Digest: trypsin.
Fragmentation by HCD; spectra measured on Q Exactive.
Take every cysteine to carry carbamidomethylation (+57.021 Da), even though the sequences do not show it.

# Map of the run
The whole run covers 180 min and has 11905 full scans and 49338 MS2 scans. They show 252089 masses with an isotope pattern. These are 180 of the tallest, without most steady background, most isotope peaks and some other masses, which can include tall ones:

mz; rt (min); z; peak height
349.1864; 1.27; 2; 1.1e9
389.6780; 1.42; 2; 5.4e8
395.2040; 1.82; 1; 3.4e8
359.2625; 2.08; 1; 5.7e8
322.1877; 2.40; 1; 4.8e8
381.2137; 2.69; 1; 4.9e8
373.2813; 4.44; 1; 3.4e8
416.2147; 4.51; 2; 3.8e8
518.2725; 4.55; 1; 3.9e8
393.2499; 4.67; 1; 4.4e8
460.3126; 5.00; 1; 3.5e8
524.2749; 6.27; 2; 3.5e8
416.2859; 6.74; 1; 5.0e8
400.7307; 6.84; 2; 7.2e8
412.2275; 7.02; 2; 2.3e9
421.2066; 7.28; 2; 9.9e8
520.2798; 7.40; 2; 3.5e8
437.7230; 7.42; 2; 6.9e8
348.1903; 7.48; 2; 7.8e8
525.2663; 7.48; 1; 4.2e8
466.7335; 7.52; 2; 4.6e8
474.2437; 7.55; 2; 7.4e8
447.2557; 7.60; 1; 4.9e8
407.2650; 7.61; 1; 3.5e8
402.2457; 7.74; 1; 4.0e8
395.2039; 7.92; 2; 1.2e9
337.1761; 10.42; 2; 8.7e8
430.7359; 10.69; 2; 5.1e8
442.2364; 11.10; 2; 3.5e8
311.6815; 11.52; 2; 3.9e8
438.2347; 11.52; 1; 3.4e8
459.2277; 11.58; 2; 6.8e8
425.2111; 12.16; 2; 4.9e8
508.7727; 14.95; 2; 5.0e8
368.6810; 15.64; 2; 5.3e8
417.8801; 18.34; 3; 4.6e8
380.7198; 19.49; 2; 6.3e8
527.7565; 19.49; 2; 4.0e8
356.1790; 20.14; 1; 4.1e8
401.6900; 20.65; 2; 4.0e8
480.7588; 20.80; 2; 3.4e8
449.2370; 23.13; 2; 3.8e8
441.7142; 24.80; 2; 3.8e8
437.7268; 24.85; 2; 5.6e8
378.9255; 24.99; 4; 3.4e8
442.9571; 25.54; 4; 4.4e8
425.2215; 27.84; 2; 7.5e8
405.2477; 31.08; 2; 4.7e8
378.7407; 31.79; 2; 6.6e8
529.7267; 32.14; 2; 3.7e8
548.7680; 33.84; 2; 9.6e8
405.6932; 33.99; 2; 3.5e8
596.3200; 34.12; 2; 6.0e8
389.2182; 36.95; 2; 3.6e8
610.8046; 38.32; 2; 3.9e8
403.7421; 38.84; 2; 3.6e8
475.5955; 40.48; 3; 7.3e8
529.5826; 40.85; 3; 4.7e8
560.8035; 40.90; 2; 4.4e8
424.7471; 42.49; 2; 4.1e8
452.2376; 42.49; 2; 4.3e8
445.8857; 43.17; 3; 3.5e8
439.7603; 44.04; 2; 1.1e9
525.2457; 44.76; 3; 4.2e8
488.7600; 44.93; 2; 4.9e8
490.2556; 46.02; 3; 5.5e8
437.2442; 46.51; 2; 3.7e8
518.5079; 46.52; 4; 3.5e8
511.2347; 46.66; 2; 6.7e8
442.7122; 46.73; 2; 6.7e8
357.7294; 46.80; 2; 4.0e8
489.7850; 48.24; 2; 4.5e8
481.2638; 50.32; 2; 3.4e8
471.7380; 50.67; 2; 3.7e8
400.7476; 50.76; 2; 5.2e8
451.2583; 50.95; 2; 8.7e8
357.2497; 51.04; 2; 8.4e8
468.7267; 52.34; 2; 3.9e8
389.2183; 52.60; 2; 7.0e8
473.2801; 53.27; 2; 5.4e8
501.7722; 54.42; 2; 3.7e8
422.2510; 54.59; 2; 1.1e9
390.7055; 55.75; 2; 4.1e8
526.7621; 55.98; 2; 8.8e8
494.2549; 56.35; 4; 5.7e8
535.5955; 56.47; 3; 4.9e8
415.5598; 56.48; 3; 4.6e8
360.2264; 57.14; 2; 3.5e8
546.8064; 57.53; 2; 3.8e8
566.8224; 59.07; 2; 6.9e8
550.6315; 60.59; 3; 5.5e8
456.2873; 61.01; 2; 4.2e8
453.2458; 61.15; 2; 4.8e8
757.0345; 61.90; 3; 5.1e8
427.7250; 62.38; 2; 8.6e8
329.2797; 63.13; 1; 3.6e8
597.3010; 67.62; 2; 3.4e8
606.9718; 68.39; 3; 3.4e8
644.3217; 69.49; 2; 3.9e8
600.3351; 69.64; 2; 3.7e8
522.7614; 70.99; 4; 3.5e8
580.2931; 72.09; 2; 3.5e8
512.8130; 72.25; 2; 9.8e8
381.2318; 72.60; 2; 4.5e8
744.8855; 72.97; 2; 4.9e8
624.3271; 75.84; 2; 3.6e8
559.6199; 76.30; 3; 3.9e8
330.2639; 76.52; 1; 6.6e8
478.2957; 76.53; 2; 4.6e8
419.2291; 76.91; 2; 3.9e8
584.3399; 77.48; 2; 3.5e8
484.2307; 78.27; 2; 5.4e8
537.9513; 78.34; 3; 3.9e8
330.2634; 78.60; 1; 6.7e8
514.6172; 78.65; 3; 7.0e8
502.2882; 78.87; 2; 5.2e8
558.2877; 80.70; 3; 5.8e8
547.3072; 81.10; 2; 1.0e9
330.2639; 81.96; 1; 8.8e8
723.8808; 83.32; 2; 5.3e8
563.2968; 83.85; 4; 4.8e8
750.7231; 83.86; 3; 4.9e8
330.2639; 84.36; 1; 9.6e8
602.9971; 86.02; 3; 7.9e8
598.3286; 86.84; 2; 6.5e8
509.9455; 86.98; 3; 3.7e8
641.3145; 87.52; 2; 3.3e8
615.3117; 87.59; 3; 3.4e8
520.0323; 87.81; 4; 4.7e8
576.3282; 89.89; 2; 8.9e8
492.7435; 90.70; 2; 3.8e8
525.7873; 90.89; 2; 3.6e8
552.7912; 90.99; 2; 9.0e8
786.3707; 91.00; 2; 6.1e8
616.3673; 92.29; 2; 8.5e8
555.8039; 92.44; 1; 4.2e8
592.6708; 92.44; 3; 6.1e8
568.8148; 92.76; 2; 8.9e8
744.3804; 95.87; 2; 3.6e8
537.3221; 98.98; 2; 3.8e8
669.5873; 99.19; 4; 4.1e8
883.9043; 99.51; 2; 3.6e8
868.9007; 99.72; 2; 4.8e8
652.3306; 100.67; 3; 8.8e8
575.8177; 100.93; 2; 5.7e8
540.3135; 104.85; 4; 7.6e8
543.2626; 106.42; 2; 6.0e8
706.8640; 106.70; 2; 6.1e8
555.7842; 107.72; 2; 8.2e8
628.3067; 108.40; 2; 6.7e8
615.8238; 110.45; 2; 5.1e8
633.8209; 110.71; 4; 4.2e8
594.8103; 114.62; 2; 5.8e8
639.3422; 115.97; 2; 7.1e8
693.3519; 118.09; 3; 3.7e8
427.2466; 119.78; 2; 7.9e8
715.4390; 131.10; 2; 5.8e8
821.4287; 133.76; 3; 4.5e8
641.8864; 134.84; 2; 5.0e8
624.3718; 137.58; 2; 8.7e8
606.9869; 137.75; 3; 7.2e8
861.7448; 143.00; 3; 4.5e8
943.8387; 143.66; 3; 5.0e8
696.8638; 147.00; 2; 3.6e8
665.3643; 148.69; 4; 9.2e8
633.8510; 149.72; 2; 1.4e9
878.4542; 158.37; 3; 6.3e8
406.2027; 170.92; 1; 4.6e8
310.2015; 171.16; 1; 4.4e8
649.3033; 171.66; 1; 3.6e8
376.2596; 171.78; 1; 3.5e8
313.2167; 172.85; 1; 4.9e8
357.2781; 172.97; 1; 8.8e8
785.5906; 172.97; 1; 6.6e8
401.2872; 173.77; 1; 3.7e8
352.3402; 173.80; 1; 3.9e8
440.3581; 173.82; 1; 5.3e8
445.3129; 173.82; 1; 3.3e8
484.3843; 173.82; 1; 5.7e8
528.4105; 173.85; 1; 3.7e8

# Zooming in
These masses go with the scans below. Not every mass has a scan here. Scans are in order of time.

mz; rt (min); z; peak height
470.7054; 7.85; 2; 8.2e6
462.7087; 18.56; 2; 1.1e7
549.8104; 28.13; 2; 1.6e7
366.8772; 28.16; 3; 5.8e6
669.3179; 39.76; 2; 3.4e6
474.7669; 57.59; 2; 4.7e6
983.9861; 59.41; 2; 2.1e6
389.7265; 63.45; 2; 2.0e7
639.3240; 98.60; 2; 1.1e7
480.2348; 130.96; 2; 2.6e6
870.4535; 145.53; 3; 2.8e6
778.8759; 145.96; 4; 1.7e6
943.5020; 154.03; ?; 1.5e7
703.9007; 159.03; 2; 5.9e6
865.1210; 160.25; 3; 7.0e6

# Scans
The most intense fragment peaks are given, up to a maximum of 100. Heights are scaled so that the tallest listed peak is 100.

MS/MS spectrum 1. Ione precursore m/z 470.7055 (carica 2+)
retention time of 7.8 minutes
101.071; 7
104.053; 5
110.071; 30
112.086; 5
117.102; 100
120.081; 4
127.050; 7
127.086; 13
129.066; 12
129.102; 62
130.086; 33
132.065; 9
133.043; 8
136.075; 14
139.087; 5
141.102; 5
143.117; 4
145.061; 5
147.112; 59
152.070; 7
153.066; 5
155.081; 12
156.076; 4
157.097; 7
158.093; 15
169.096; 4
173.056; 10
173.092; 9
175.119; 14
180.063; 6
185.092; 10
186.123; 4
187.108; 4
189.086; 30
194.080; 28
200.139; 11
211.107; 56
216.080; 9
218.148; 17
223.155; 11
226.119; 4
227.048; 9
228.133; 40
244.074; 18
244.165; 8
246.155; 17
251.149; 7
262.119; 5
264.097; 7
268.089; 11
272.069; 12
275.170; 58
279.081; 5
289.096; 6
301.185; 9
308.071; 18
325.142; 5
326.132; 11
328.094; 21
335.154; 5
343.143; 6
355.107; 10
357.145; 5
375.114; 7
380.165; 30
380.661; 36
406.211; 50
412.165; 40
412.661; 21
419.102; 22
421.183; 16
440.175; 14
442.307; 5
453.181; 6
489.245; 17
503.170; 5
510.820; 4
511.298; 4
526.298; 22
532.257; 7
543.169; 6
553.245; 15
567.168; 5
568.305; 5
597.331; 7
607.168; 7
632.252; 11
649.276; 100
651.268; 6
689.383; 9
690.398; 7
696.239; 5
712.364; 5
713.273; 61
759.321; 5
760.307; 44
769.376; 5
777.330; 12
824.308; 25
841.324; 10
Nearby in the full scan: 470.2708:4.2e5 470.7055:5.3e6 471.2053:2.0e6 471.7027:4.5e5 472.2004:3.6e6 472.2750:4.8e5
Explained peaks: y1 (147.112), y2 (218.148), y3 (275.170), y4 (406.211), y5 (553.245), y6 (713.273), y6^2 (357.145), y7 (841.324), b2 (228.133), y1-H2O (129.102), y1-NH3 (130.086), y5-CH4SO (489.245), y6-CH4SO (649.276), y6-NH3 (696.239), y6-CH4SO^2 (325.142), y7-CH4SO (777.330), y7-NH3 (824.308), y7-NH3^2 (412.661), b2-NH3 (211.107), a2 (200.139), internal QCM[Oxidation]M (567.168), imm(Q) (101.071), imm(M) (104.053), imm(C(cam)) (133.043)
Leading candidate: VQCM[Oxidation]MGAK (probable, 95%)

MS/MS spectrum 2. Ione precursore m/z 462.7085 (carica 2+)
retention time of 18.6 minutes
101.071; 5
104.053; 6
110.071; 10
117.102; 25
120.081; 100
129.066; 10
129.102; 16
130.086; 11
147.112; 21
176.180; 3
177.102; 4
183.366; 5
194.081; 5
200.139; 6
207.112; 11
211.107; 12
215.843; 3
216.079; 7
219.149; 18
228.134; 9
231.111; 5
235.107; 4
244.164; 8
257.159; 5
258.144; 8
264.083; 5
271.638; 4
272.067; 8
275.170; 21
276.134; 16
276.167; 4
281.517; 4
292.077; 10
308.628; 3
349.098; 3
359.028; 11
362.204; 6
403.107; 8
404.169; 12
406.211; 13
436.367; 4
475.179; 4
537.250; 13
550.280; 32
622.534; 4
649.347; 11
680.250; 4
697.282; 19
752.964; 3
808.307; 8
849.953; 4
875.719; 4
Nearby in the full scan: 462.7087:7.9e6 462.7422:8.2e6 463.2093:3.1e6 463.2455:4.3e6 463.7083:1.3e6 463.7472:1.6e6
Compared with scan 1, this peptide measures about 15.99 Da lighter. The peaks in common include scan 1's b2, y1, y3 and y4. Shifted by that mass: that scan's y5 to 537.250, y6 to 697.282.
Explained peaks: y1 (147.112), y3 (275.170), y4 (406.211), y5 (537.250), y6 (697.282), b2 (228.134), y1-H2O (129.102), y1-NH3 (130.086), y3-H2O (257.159), y3-NH3 (258.144), y6-NH3 (680.250), y7-NH3 (808.307), b2-NH3 (211.107), a2 (200.139), imm(Q) (101.071), imm(M) (104.053)
Leading candidate: VQCMMGAK (confident, 99%)

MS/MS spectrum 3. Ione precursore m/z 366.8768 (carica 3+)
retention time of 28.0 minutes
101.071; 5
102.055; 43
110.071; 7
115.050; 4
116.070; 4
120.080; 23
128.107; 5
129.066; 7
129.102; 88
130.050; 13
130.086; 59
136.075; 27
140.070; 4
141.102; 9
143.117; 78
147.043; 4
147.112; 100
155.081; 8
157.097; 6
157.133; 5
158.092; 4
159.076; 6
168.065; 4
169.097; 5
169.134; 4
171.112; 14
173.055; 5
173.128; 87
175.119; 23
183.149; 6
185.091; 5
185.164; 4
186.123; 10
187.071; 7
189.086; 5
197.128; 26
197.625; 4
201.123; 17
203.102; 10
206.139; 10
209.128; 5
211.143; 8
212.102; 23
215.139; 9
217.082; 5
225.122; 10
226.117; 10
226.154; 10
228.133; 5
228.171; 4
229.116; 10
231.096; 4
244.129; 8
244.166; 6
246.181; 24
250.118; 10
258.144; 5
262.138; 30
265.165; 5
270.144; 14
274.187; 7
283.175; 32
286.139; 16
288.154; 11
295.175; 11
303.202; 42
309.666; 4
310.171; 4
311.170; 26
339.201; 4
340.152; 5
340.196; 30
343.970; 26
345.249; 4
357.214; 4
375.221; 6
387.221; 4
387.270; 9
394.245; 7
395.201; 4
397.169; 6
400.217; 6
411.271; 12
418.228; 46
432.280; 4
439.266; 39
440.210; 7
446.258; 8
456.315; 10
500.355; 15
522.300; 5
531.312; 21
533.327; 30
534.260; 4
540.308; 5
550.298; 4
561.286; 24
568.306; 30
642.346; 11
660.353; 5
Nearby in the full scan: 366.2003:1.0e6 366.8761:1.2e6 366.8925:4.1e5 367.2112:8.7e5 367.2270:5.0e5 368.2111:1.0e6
Explained peaks: y1 (147.112), y2 (246.181), y3 (303.202), y4 (418.228), y5 (531.312), y6 (660.353), b2 (226.154), b3 (283.175), b4 (340.196), b5 (439.266), b6 (568.306), y1-H2O (129.102), y1-NH3 (130.086), y2-H2O (228.171), y4-H2O (400.217), y6-H2O (642.346), b2-NH3 (209.128), b3-H2O (265.165), b6-H2O (550.298), a5 (411.271), a6 (540.308), internal PGG (212.102), internal GVE (286.139), internal PGGV (311.170), internal PGGVE (440.210), imm(E) (102.055)
Leading candidate: KPGGVEIDGVK (confident, 99%)

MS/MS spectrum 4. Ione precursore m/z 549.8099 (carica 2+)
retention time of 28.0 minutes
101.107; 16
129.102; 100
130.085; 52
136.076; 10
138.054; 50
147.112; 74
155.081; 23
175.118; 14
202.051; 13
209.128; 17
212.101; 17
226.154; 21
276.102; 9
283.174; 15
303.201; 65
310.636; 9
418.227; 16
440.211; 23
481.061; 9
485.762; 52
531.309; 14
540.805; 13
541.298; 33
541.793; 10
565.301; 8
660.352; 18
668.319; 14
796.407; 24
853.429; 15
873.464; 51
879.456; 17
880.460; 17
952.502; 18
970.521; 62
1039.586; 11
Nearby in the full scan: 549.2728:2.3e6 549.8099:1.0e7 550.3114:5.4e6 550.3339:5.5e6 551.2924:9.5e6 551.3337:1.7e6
The same neutral mass as scan 3, in a different charge state and at about the same time. The peaks in common include that scan's b2, b3, y1, y3, y4, y5 and y6.
Explained peaks: y1 (147.112), y3 (303.201), y4 (418.227), y5 (531.309), y6 (660.352), y9 (873.464), y10 (970.521), y10^2 (485.762), b2 (226.154), b3 (283.174), b8 (796.407), b9 (853.429), b10 (952.502), y1-H2O (129.102), y1-NH3 (130.085), b2-NH3 (209.128), a1 (101.107), precursor-H2O^2 (540.805), precursor-NH3^2 (541.298), internal PG (155.081), internal PGG (212.101), internal PGGVE (440.211)
Leading candidate: KPGGVEIDGVK (confident, 99%)

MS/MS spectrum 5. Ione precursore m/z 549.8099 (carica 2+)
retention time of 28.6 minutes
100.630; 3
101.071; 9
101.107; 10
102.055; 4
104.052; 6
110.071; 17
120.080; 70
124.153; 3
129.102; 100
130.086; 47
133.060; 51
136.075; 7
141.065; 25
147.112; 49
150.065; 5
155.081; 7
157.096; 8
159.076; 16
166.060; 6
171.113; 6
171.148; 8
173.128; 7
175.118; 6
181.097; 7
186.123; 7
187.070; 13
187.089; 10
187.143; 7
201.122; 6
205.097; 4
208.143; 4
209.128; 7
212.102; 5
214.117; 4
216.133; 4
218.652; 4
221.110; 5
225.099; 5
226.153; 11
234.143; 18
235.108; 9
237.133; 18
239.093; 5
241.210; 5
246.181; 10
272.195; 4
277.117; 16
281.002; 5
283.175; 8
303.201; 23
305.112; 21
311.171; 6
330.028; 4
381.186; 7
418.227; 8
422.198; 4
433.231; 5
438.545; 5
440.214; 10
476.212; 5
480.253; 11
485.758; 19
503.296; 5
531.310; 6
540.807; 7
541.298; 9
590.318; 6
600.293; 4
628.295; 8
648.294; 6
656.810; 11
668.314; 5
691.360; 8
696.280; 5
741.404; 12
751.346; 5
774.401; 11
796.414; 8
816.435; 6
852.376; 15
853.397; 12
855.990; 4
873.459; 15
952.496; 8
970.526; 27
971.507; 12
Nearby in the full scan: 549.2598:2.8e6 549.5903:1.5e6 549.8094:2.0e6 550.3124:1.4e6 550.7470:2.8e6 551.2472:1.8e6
The same precursor as scan 4. The peaks in common include scan 4's b10, y1, y3, y4, y5, y9, y10 and y10^2.
Explained peaks: y1 (147.112), y2 (246.181), y3 (303.201), y4 (418.227), y5 (531.310), y8 (816.435), y9 (873.459), y10 (970.526), y10^2 (485.758), b2 (226.153), b3 (283.175), b8 (796.414), b10 (952.496), y1-H2O (129.102), y1-NH3 (130.086), y7-H2O (741.404), b2-H2O (208.143), b2-NH3 (209.128), a1 (101.107), precursor-H2O^2 (540.807), precursor-NH3^2 (541.298), internal PGG (212.102), internal GGV (214.117), internal PGGV (311.171), internal PGGVE (440.214), imm(E) (102.055)
Leading candidate: KPGGVEIDGVK (confident, 99%)

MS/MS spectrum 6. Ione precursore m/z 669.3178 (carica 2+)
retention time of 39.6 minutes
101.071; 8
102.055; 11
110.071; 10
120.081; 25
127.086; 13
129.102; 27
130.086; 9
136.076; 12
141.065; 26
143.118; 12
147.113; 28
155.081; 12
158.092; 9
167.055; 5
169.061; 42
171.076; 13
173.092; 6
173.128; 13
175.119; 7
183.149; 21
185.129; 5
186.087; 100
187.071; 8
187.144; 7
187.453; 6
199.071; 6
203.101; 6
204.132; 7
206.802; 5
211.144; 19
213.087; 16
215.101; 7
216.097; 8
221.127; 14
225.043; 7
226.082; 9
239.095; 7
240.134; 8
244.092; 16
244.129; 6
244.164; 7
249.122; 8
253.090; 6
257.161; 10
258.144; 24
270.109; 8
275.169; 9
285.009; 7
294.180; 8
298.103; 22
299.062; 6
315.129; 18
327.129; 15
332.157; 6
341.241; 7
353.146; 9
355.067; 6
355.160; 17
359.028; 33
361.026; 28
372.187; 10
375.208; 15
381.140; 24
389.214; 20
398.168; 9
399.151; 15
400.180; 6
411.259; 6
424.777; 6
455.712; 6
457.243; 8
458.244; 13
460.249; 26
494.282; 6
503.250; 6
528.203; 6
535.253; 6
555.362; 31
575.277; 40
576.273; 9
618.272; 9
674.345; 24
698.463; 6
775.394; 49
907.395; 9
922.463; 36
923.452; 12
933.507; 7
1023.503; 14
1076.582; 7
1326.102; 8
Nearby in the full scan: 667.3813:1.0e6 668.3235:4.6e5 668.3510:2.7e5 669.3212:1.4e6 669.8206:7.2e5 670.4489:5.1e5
Explained peaks: y1 (147.113), y2 (275.169), y3 (389.214), y4 (460.249), y5 (575.277), y6 (674.345), y7 (775.394), y8 (922.463), y9 (1023.503), b2 (186.087), b3 (315.129), y1-H2O (129.102), y1-NH3 (130.086), y2-H2O (257.161), y2-NH3 (258.144), y3-NH3 (372.187), y9-H2O^2 (503.250), b2-NH3 (169.061), b3-NH3 (298.103), b4-H2O (398.168), b4-NH3 (399.151), a2 (158.092), internal DA (187.071), internal VD (215.101), internal NE-CO (216.097), internal TF-CO (221.127), internal NE-H2O (226.082), internal NE (244.092), internal TF (249.122), internal VDAN (400.180), imm(Q) (101.071), imm(E) (102.055), imm(F) (120.081)
Leading candidate: ANETFTVDANQK (confident, 99%)

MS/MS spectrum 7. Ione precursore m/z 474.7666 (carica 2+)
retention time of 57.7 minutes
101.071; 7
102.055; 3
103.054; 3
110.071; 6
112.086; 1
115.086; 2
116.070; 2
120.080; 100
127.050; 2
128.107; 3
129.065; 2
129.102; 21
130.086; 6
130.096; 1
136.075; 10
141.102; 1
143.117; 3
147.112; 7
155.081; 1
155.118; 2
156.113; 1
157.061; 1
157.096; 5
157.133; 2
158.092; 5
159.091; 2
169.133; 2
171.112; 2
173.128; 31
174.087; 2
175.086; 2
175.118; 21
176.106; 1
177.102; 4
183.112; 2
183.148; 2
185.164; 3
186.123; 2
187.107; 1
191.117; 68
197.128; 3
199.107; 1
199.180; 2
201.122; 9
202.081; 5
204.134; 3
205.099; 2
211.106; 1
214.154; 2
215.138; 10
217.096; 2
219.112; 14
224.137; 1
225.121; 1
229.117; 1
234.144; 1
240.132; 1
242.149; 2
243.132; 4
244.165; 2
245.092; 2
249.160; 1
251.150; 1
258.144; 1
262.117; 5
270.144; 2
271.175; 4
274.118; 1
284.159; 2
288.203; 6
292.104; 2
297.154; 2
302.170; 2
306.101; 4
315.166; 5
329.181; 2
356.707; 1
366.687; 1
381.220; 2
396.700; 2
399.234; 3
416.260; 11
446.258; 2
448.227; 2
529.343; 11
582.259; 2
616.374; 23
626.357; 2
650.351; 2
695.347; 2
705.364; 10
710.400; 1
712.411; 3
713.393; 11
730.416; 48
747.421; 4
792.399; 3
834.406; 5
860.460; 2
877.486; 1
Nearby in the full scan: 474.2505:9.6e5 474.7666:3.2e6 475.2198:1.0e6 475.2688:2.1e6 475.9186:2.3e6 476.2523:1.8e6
Explained peaks: y1 (175.118), y2 (288.203), y3 (416.260), y4 (529.343), y5 (616.374), y6 (730.416), y7 (877.486), b2 (219.112), y1-NH3 (158.092), y2-NH3 (271.175), y3-NH3 (399.234), y6-H2O (712.411), y6-NH3 (713.393), y6-H2O^2 (356.707), y7-NH3 (860.460), a2 (191.117), internal SL-CO (173.128), internal NS-CO (174.087), internal SL-H2O (183.112), internal SL (201.122), internal NS (202.081), internal LQ-CO (214.154), internal LQ (242.149), internal FN (262.117), internal NSL-H2O (297.154), internal NSL (315.166), internal SLQ (329.181), imm(Q) (101.071), imm(R-NH3) (112.086), imm(F) (120.080)
Leading candidate: AFNSLQIR (confident, 99%)

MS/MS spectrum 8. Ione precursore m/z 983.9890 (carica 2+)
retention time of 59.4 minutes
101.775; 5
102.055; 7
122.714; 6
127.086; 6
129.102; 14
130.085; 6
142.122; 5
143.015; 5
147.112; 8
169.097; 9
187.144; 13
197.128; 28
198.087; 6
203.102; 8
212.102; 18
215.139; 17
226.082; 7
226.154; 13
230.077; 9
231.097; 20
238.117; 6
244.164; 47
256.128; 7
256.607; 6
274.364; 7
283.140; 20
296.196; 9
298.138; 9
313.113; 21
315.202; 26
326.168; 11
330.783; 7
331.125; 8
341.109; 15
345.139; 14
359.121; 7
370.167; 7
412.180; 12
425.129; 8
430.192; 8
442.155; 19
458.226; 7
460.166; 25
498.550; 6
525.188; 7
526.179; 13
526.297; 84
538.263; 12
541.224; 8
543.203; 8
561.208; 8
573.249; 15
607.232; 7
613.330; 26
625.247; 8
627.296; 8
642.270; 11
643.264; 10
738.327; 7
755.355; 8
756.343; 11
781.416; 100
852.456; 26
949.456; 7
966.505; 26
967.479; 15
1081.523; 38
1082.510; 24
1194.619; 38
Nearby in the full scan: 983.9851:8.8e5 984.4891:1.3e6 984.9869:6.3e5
Explained peaks: y1 (147.112), y2 (244.164), y3 (315.202), y5 (526.297), y6 (613.330), y8 (781.416), y9 (852.456), y10 (966.505), y11 (1081.523), y12 (1194.619), b2 (215.139), b4 (458.226), b5 (573.249), y1-H2O (129.102), y1-NH3 (130.085), y2-H2O (226.154), b2-H2O (197.128), b3-H2O (326.168), b7-H2O (755.355), b7-NH3 (756.343), a2 (187.144), internal AP (169.097), internal TE-CO (203.102), internal PN (212.102), internal ND (230.077), internal TE (231.097), internal PAS-H2O (238.117), internal PAS (256.128), internal NAP (283.140), internal NDT-H2O (313.113), internal NDT (331.125), internal END-H2O (341.109), internal TEN (345.139), internal END (359.121), internal NDTV (430.192), internal TEND (460.166), internal PASPNA (538.263), imm(E) (102.055)
Leading candidate: ITENDTVIDNAPASPNAPK (confident, 99%)

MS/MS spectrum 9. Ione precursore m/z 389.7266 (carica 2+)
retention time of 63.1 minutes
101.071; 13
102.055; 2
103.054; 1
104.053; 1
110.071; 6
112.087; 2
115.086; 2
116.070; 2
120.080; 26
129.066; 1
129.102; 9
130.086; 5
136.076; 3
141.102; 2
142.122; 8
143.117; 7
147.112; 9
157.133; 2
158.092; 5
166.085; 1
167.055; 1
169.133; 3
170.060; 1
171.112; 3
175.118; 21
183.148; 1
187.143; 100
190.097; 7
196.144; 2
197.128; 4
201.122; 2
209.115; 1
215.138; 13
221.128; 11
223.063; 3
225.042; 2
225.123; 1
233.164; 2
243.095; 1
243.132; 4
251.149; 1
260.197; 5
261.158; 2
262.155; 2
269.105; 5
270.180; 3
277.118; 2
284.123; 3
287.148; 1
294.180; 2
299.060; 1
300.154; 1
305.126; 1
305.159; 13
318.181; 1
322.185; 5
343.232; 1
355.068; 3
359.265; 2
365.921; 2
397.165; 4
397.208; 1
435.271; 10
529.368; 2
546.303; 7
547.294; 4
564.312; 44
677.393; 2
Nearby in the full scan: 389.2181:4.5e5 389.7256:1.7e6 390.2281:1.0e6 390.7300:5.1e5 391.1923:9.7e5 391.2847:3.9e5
Explained peaks: y1 (147.112), y2 (261.158), y5 (564.312), y6 (677.393), b2 (215.138), y1-H2O (129.102), y1-NH3 (130.086), b2-H2O (197.128), a2 (187.143), internal IG-CO (143.117), internal IG (171.112), internal IGV (270.180), imm(F) (120.080)
Leading candidate: TIGVFNK (unlikely, 30%); alternatively anything else (likely, 70%)

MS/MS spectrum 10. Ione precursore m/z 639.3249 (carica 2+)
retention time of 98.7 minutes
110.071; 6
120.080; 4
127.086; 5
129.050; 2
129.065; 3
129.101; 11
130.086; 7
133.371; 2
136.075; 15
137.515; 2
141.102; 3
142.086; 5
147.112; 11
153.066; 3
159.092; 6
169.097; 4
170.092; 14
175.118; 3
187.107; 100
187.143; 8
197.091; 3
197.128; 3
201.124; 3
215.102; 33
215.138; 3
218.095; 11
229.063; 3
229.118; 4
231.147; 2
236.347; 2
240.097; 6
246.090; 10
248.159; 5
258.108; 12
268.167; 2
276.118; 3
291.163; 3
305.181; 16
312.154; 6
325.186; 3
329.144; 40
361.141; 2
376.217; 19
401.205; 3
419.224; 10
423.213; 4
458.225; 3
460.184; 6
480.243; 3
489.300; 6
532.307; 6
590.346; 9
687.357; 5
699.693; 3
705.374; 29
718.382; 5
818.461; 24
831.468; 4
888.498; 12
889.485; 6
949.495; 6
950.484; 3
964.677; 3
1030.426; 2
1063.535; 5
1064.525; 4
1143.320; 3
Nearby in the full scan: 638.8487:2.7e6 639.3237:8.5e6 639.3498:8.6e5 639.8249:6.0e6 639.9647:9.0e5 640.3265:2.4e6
Explained peaks: y1 (147.112), y2 (248.159), y3 (305.181), y4 (376.217), y5 (489.300), y6 (590.346), y7 (705.374), y8 (818.461), y9 (949.495), y10 (1063.535), b2 (215.102), b3 (329.144), b4 (460.184), y1-H2O (129.101), y1-NH3 (130.086), y7-H2O (687.357), b2-H2O (197.091), a2 (187.107), internal AG (129.065), internal TL-CO (187.143), internal TL-H2O (197.128), internal ID-CO (201.124), internal TL (215.138), internal NM-CO (218.095), internal ID (229.118), internal NM (246.090)
Leading candidate: DVNMIDTLAGTK (confident, 99%)
Further peaks fit a co-eluting peptide: SSTIGLWIGAGSK/2 at m/z 638.85, with b3 (276.118), y3 (291.163), y5 (419.224), y6 (532.307), y7 (718.382), y8 (831.468)

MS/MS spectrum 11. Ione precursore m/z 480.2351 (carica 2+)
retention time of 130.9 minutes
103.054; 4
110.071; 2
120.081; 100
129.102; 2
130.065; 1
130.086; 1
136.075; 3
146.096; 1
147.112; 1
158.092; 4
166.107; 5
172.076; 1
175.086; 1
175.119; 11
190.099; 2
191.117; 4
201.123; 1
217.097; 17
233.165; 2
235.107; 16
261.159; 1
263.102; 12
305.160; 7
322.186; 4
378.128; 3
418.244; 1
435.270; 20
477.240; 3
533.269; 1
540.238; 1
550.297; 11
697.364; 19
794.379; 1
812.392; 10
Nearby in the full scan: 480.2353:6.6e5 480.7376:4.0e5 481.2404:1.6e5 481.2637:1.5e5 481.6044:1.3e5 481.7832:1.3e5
Explained peaks: y1 (175.119), y2 (322.186), y3 (435.270), y4 (550.297), y5 (697.364), y6 (812.392), b2 (263.102), y1-NH3 (158.092), y2-NH3 (305.160), y3-NH3 (418.244), y4-NH3 (533.269), y6-H2O (794.379), a2 (235.107), internal IF-CO (233.165), internal IF (261.159), internal DFD (378.128), imm(F) (120.081)
Leading candidate: FDFDIFR (confident, 98%)

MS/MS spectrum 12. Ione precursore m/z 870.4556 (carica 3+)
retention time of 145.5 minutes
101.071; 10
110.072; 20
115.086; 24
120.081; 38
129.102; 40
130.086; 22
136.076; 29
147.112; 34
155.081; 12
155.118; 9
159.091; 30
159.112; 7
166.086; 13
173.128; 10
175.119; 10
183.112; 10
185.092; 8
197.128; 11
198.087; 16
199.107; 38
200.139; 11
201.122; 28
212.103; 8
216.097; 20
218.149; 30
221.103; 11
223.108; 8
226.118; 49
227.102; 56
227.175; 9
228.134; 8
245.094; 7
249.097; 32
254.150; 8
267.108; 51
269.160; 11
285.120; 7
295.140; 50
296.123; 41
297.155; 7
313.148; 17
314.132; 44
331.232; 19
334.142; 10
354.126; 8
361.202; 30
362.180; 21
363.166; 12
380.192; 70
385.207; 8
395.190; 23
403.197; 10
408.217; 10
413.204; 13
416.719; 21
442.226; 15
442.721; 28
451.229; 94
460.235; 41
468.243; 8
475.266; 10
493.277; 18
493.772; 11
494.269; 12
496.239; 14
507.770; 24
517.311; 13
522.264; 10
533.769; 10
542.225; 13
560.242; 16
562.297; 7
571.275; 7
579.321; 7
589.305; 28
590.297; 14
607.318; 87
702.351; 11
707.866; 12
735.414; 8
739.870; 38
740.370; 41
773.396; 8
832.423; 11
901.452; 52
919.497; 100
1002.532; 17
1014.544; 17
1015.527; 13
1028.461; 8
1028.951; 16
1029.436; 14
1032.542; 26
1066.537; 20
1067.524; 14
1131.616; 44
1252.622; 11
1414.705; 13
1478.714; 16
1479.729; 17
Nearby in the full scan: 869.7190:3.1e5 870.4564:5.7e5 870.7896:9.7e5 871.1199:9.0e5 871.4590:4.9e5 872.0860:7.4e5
Explained peaks: y1 (147.112), y2 (218.149), y3 (331.232), y4 (517.311), y6 (735.414), y8 (919.497), y9 (1066.537), y9^2 (533.769), y11 (1252.622), y13 (1478.714), y13^2 (739.870), b2 (267.108), b3 (380.192), b4 (493.277), b5 (607.318), b7 (832.423), b7^2 (416.719), b8^2 (460.235), b9 (1032.542), b10 (1131.616), y1-H2O (129.102), y1-NH3 (130.086), y2-H2O (200.139), y2-NH3 (201.122), y9-CH4SO (1002.532), y13-CH4SO^2 (707.866), b2-H2O (249.097), b3-H2O (362.180), b4-H2O (475.266), b5-H2O (589.305), b5-NH3 (590.297), b8-H2O (901.452), b8-H2O^2 (451.229), b9-H2O (1014.544), b9-NH3 (1015.527), b9-H2O^2 (507.770), a5 (579.321), internal PS (185.092), internal VP (197.128), internal QS-H2O (198.087), internal PE-CO (199.107), internal NP (212.103), internal QS (216.097), internal PQ (226.118), internal PE (227.102), internal LI (227.175), internal IN (228.134), internal M[Oxidation]P (245.094), internal PQS-H2O (295.140), internal PES-H2O (296.123), internal PQS (313.148), internal PES (314.132), internal SVM[Oxidation] (334.142), internal PSFA (403.197), internal VPES (413.204), imm(Q) (101.071), imm(H) (110.072), imm(F) (120.081), imm(W) (159.091), y13^2+i (740.370), y13+i (1479.729)
Leading candidate: EHLINPQSLVPESVM[Oxidation]PSFAWLAK (confident, 99%)

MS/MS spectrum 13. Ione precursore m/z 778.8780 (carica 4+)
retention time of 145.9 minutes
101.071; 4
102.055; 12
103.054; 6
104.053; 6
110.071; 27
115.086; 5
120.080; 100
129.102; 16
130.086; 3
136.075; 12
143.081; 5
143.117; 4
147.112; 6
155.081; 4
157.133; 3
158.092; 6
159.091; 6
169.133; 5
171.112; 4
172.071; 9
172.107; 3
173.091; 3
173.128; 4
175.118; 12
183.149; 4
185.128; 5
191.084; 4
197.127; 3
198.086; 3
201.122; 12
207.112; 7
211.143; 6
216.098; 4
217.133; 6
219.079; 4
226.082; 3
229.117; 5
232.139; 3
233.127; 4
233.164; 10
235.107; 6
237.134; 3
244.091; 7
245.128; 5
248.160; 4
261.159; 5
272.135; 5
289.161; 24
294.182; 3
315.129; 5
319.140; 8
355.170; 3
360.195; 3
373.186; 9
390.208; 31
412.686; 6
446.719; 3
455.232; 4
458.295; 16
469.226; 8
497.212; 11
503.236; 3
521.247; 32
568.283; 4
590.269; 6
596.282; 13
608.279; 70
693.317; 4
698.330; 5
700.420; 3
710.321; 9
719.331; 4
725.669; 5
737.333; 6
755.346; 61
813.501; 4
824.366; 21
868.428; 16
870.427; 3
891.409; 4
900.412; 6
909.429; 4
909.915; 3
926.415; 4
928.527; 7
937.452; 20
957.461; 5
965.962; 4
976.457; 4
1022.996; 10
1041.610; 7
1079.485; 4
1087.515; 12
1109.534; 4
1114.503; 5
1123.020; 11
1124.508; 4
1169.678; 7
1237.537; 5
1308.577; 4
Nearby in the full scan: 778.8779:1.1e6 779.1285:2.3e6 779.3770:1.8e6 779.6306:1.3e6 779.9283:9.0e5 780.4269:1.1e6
Explained peaks: y1 (175.118), y2 (232.139), y3 (289.161), y4 (390.208), y5 (521.247), y6 (608.279), y7 (755.346), y8 (868.428), b2 (229.117), b4 (497.212), b5 (596.282), b6 (710.321), b7 (824.366), b7^2 (412.686), b8 (937.452), b8^2 (469.226), b10^2 (568.283), b16^2 (909.429), b17^2 (965.962), b18^2 (1022.996), b19^2 (1087.515), b20^2 (1123.020), y1-NH3 (158.092), y3-NH3 (272.135), y4-NH3 (373.186), y5-H2O (503.236), y6-H2O (590.269), y7-H2O (737.333), b16-H2O^2 (900.412), b17-NH3^2 (957.461), b20-NH3^2 (1114.503), a2 (201.122), internal AL-CO (157.133), internal LP-CO (183.149), internal AL (185.128), internal SM-CO (191.084), internal TGG-H2O (198.086), internal FS-CO (207.112), internal LP (211.143), internal TGG (216.098), internal SM (219.079), internal NE-H2O (226.082), internal LF-CO (233.164), internal FS (235.107), internal HV (237.134), internal NE (244.091), internal LM (245.128), internal LF (261.159), internal NEA (315.129), internal PTIDEH (693.317), imm(E) (102.055), imm(M) (104.053), imm(H) (110.071), imm(F) (120.080)
Leading candidate: DLMHVNNLPTIDEHSTLNEALFSMTGGR (confident, 99%)

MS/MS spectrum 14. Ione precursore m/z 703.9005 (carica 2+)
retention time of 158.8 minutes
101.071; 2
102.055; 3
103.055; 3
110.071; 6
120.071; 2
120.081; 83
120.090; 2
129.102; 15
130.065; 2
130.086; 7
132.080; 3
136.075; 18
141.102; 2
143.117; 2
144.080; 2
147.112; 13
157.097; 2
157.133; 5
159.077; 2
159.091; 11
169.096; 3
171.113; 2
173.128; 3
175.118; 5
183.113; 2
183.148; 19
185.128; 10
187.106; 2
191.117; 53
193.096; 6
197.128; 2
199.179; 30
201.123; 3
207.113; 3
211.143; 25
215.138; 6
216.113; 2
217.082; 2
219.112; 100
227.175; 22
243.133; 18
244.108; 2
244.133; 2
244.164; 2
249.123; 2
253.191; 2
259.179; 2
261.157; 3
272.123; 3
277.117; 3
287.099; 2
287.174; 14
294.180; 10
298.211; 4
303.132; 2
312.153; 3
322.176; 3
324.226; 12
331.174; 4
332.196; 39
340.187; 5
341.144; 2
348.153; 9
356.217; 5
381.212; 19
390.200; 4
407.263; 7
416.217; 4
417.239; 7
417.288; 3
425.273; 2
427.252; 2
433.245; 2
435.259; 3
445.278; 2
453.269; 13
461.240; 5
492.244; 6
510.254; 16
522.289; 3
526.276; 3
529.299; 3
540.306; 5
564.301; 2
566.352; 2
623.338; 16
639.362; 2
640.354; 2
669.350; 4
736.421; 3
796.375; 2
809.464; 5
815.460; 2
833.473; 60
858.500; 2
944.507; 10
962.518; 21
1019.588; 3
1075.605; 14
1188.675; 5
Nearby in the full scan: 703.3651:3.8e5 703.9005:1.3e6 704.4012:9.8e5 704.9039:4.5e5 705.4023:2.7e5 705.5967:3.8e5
Explained peaks: y1 (147.112), y2 (294.180), y3 (381.212), y4 (510.254), y5 (623.338), y6 (736.421), y7 (833.473), y7^2 (417.239), y8 (962.518), y9 (1075.605), y10 (1188.675), b2 (219.112), b3 (332.196), b4 (445.278), y1-H2O (129.102), y1-NH3 (130.086), y4-H2O (492.244), y7-H2O (815.460), y8-H2O (944.507), y9-H2O^2 (529.299), a2 (191.117), a4 (417.288), internal AL-CO (157.133), internal PI-CO (183.148), internal AL (185.128), internal LL-CO (199.179), internal PI (211.143), internal LE-CO (215.138), internal ES (217.082), internal LL (227.175), internal LE (243.133), internal ALL (298.211), internal LEP-H2O (322.176), internal PII (324.226), internal LEP (340.187), internal LLE (356.217), internal ALLE (427.252), internal LLEP (453.269), imm(E) (102.055), imm(F) (120.081)
Leading candidate: FALLEPIIESFK (confident, 99%)

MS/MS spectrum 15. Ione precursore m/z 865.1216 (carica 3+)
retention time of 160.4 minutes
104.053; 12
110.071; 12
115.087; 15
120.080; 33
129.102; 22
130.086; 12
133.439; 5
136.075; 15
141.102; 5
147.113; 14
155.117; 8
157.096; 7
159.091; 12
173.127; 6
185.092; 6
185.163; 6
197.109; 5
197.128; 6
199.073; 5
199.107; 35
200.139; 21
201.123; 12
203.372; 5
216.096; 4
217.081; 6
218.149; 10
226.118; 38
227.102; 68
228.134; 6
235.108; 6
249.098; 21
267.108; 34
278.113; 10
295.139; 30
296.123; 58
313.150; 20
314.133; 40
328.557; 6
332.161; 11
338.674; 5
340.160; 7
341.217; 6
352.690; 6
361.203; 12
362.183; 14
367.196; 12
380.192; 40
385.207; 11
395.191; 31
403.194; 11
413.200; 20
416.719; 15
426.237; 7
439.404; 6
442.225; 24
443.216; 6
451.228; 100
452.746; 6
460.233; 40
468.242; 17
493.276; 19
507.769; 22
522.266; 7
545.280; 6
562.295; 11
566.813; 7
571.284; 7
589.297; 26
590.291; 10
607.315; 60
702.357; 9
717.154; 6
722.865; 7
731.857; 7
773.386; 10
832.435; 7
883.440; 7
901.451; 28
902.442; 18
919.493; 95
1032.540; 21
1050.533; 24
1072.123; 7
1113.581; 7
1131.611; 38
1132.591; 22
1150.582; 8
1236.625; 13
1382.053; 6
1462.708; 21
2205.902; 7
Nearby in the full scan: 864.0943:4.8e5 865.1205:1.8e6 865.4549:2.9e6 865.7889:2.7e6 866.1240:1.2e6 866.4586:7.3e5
Compared with scan 12, the neutral mass is about 16.00 Da lighter. Shared peaks include scan 12's b7, b7^2, b8^2, b9, b10, y1, y2 and y8. Moved by the same mass: that scan's y9 to 1050.533, y11 to 1236.625.
Explained peaks: y1 (147.113), y2 (218.149), y8 (919.493), y9 (1050.533), y11 (1236.625), b2 (267.108), b3 (380.192), b4 (493.276), b5 (607.315), b6^2 (352.690), b7 (832.435), b7^2 (416.719), b8^2 (460.233), b9 (1032.540), b10 (1131.611), b13^2 (722.865), y1-H2O (129.102), y1-NH3 (130.086), y2-H2O (200.139), y2-NH3 (201.123), y10-NH3 (1132.591), b2-H2O (249.098), b3-H2O (362.183), b5-NH3 (590.291), b8-H2O (901.451), b8-NH3 (902.442), b8-H2O^2 (451.228), b9-H2O^2 (507.769), internal PS-CO (157.096), internal PS (185.092), internal VP (197.128), internal ES-H2O (199.073), internal PE-CO (199.107), internal QS (216.096), internal ES (217.081), internal PQ (226.118), internal PE (227.102), internal IN (228.134), internal SF (235.108), internal PQS-H2O (295.139), internal PES-H2O (296.123), internal PQS (313.150), internal PES (314.133), internal PSF (332.161), internal NPQ (340.160), internal LIN (341.217), internal PSFA (403.194), internal VPES (413.200), internal PSFAWL (702.357), imm(M) (104.053), imm(H) (110.071), imm(F) (120.080), imm(W) (159.091)
Leading candidate: EHLINPQSLVPESVMPSFAWLAK (confident, 99%)

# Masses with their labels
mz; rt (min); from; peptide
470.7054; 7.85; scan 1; VQCM[Oxidation]MGAK
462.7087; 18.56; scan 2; VQCMMGAK
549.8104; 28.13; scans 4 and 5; KPGGVEIDGVK
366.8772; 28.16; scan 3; KPGGVEIDGVK
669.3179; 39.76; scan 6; ANETFTVDANQK
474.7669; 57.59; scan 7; AFNSLQIR
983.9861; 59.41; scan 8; ITENDTVIDNAPASPNAPK
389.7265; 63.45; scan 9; TIGVFNK (only a guess)
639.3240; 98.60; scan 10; DVNMIDTLAGTK
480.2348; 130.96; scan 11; FDFDIFR
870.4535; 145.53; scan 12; EHLINPQSLVPESVM[Oxidation]PSFAWLAK
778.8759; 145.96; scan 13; DLMHVNNLPTIDEHSTLNEALFSMTGGR
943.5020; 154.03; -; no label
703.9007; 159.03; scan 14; FALLEPIIESFK
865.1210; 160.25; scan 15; EHLINPQSLVPESVMPSFAWLAK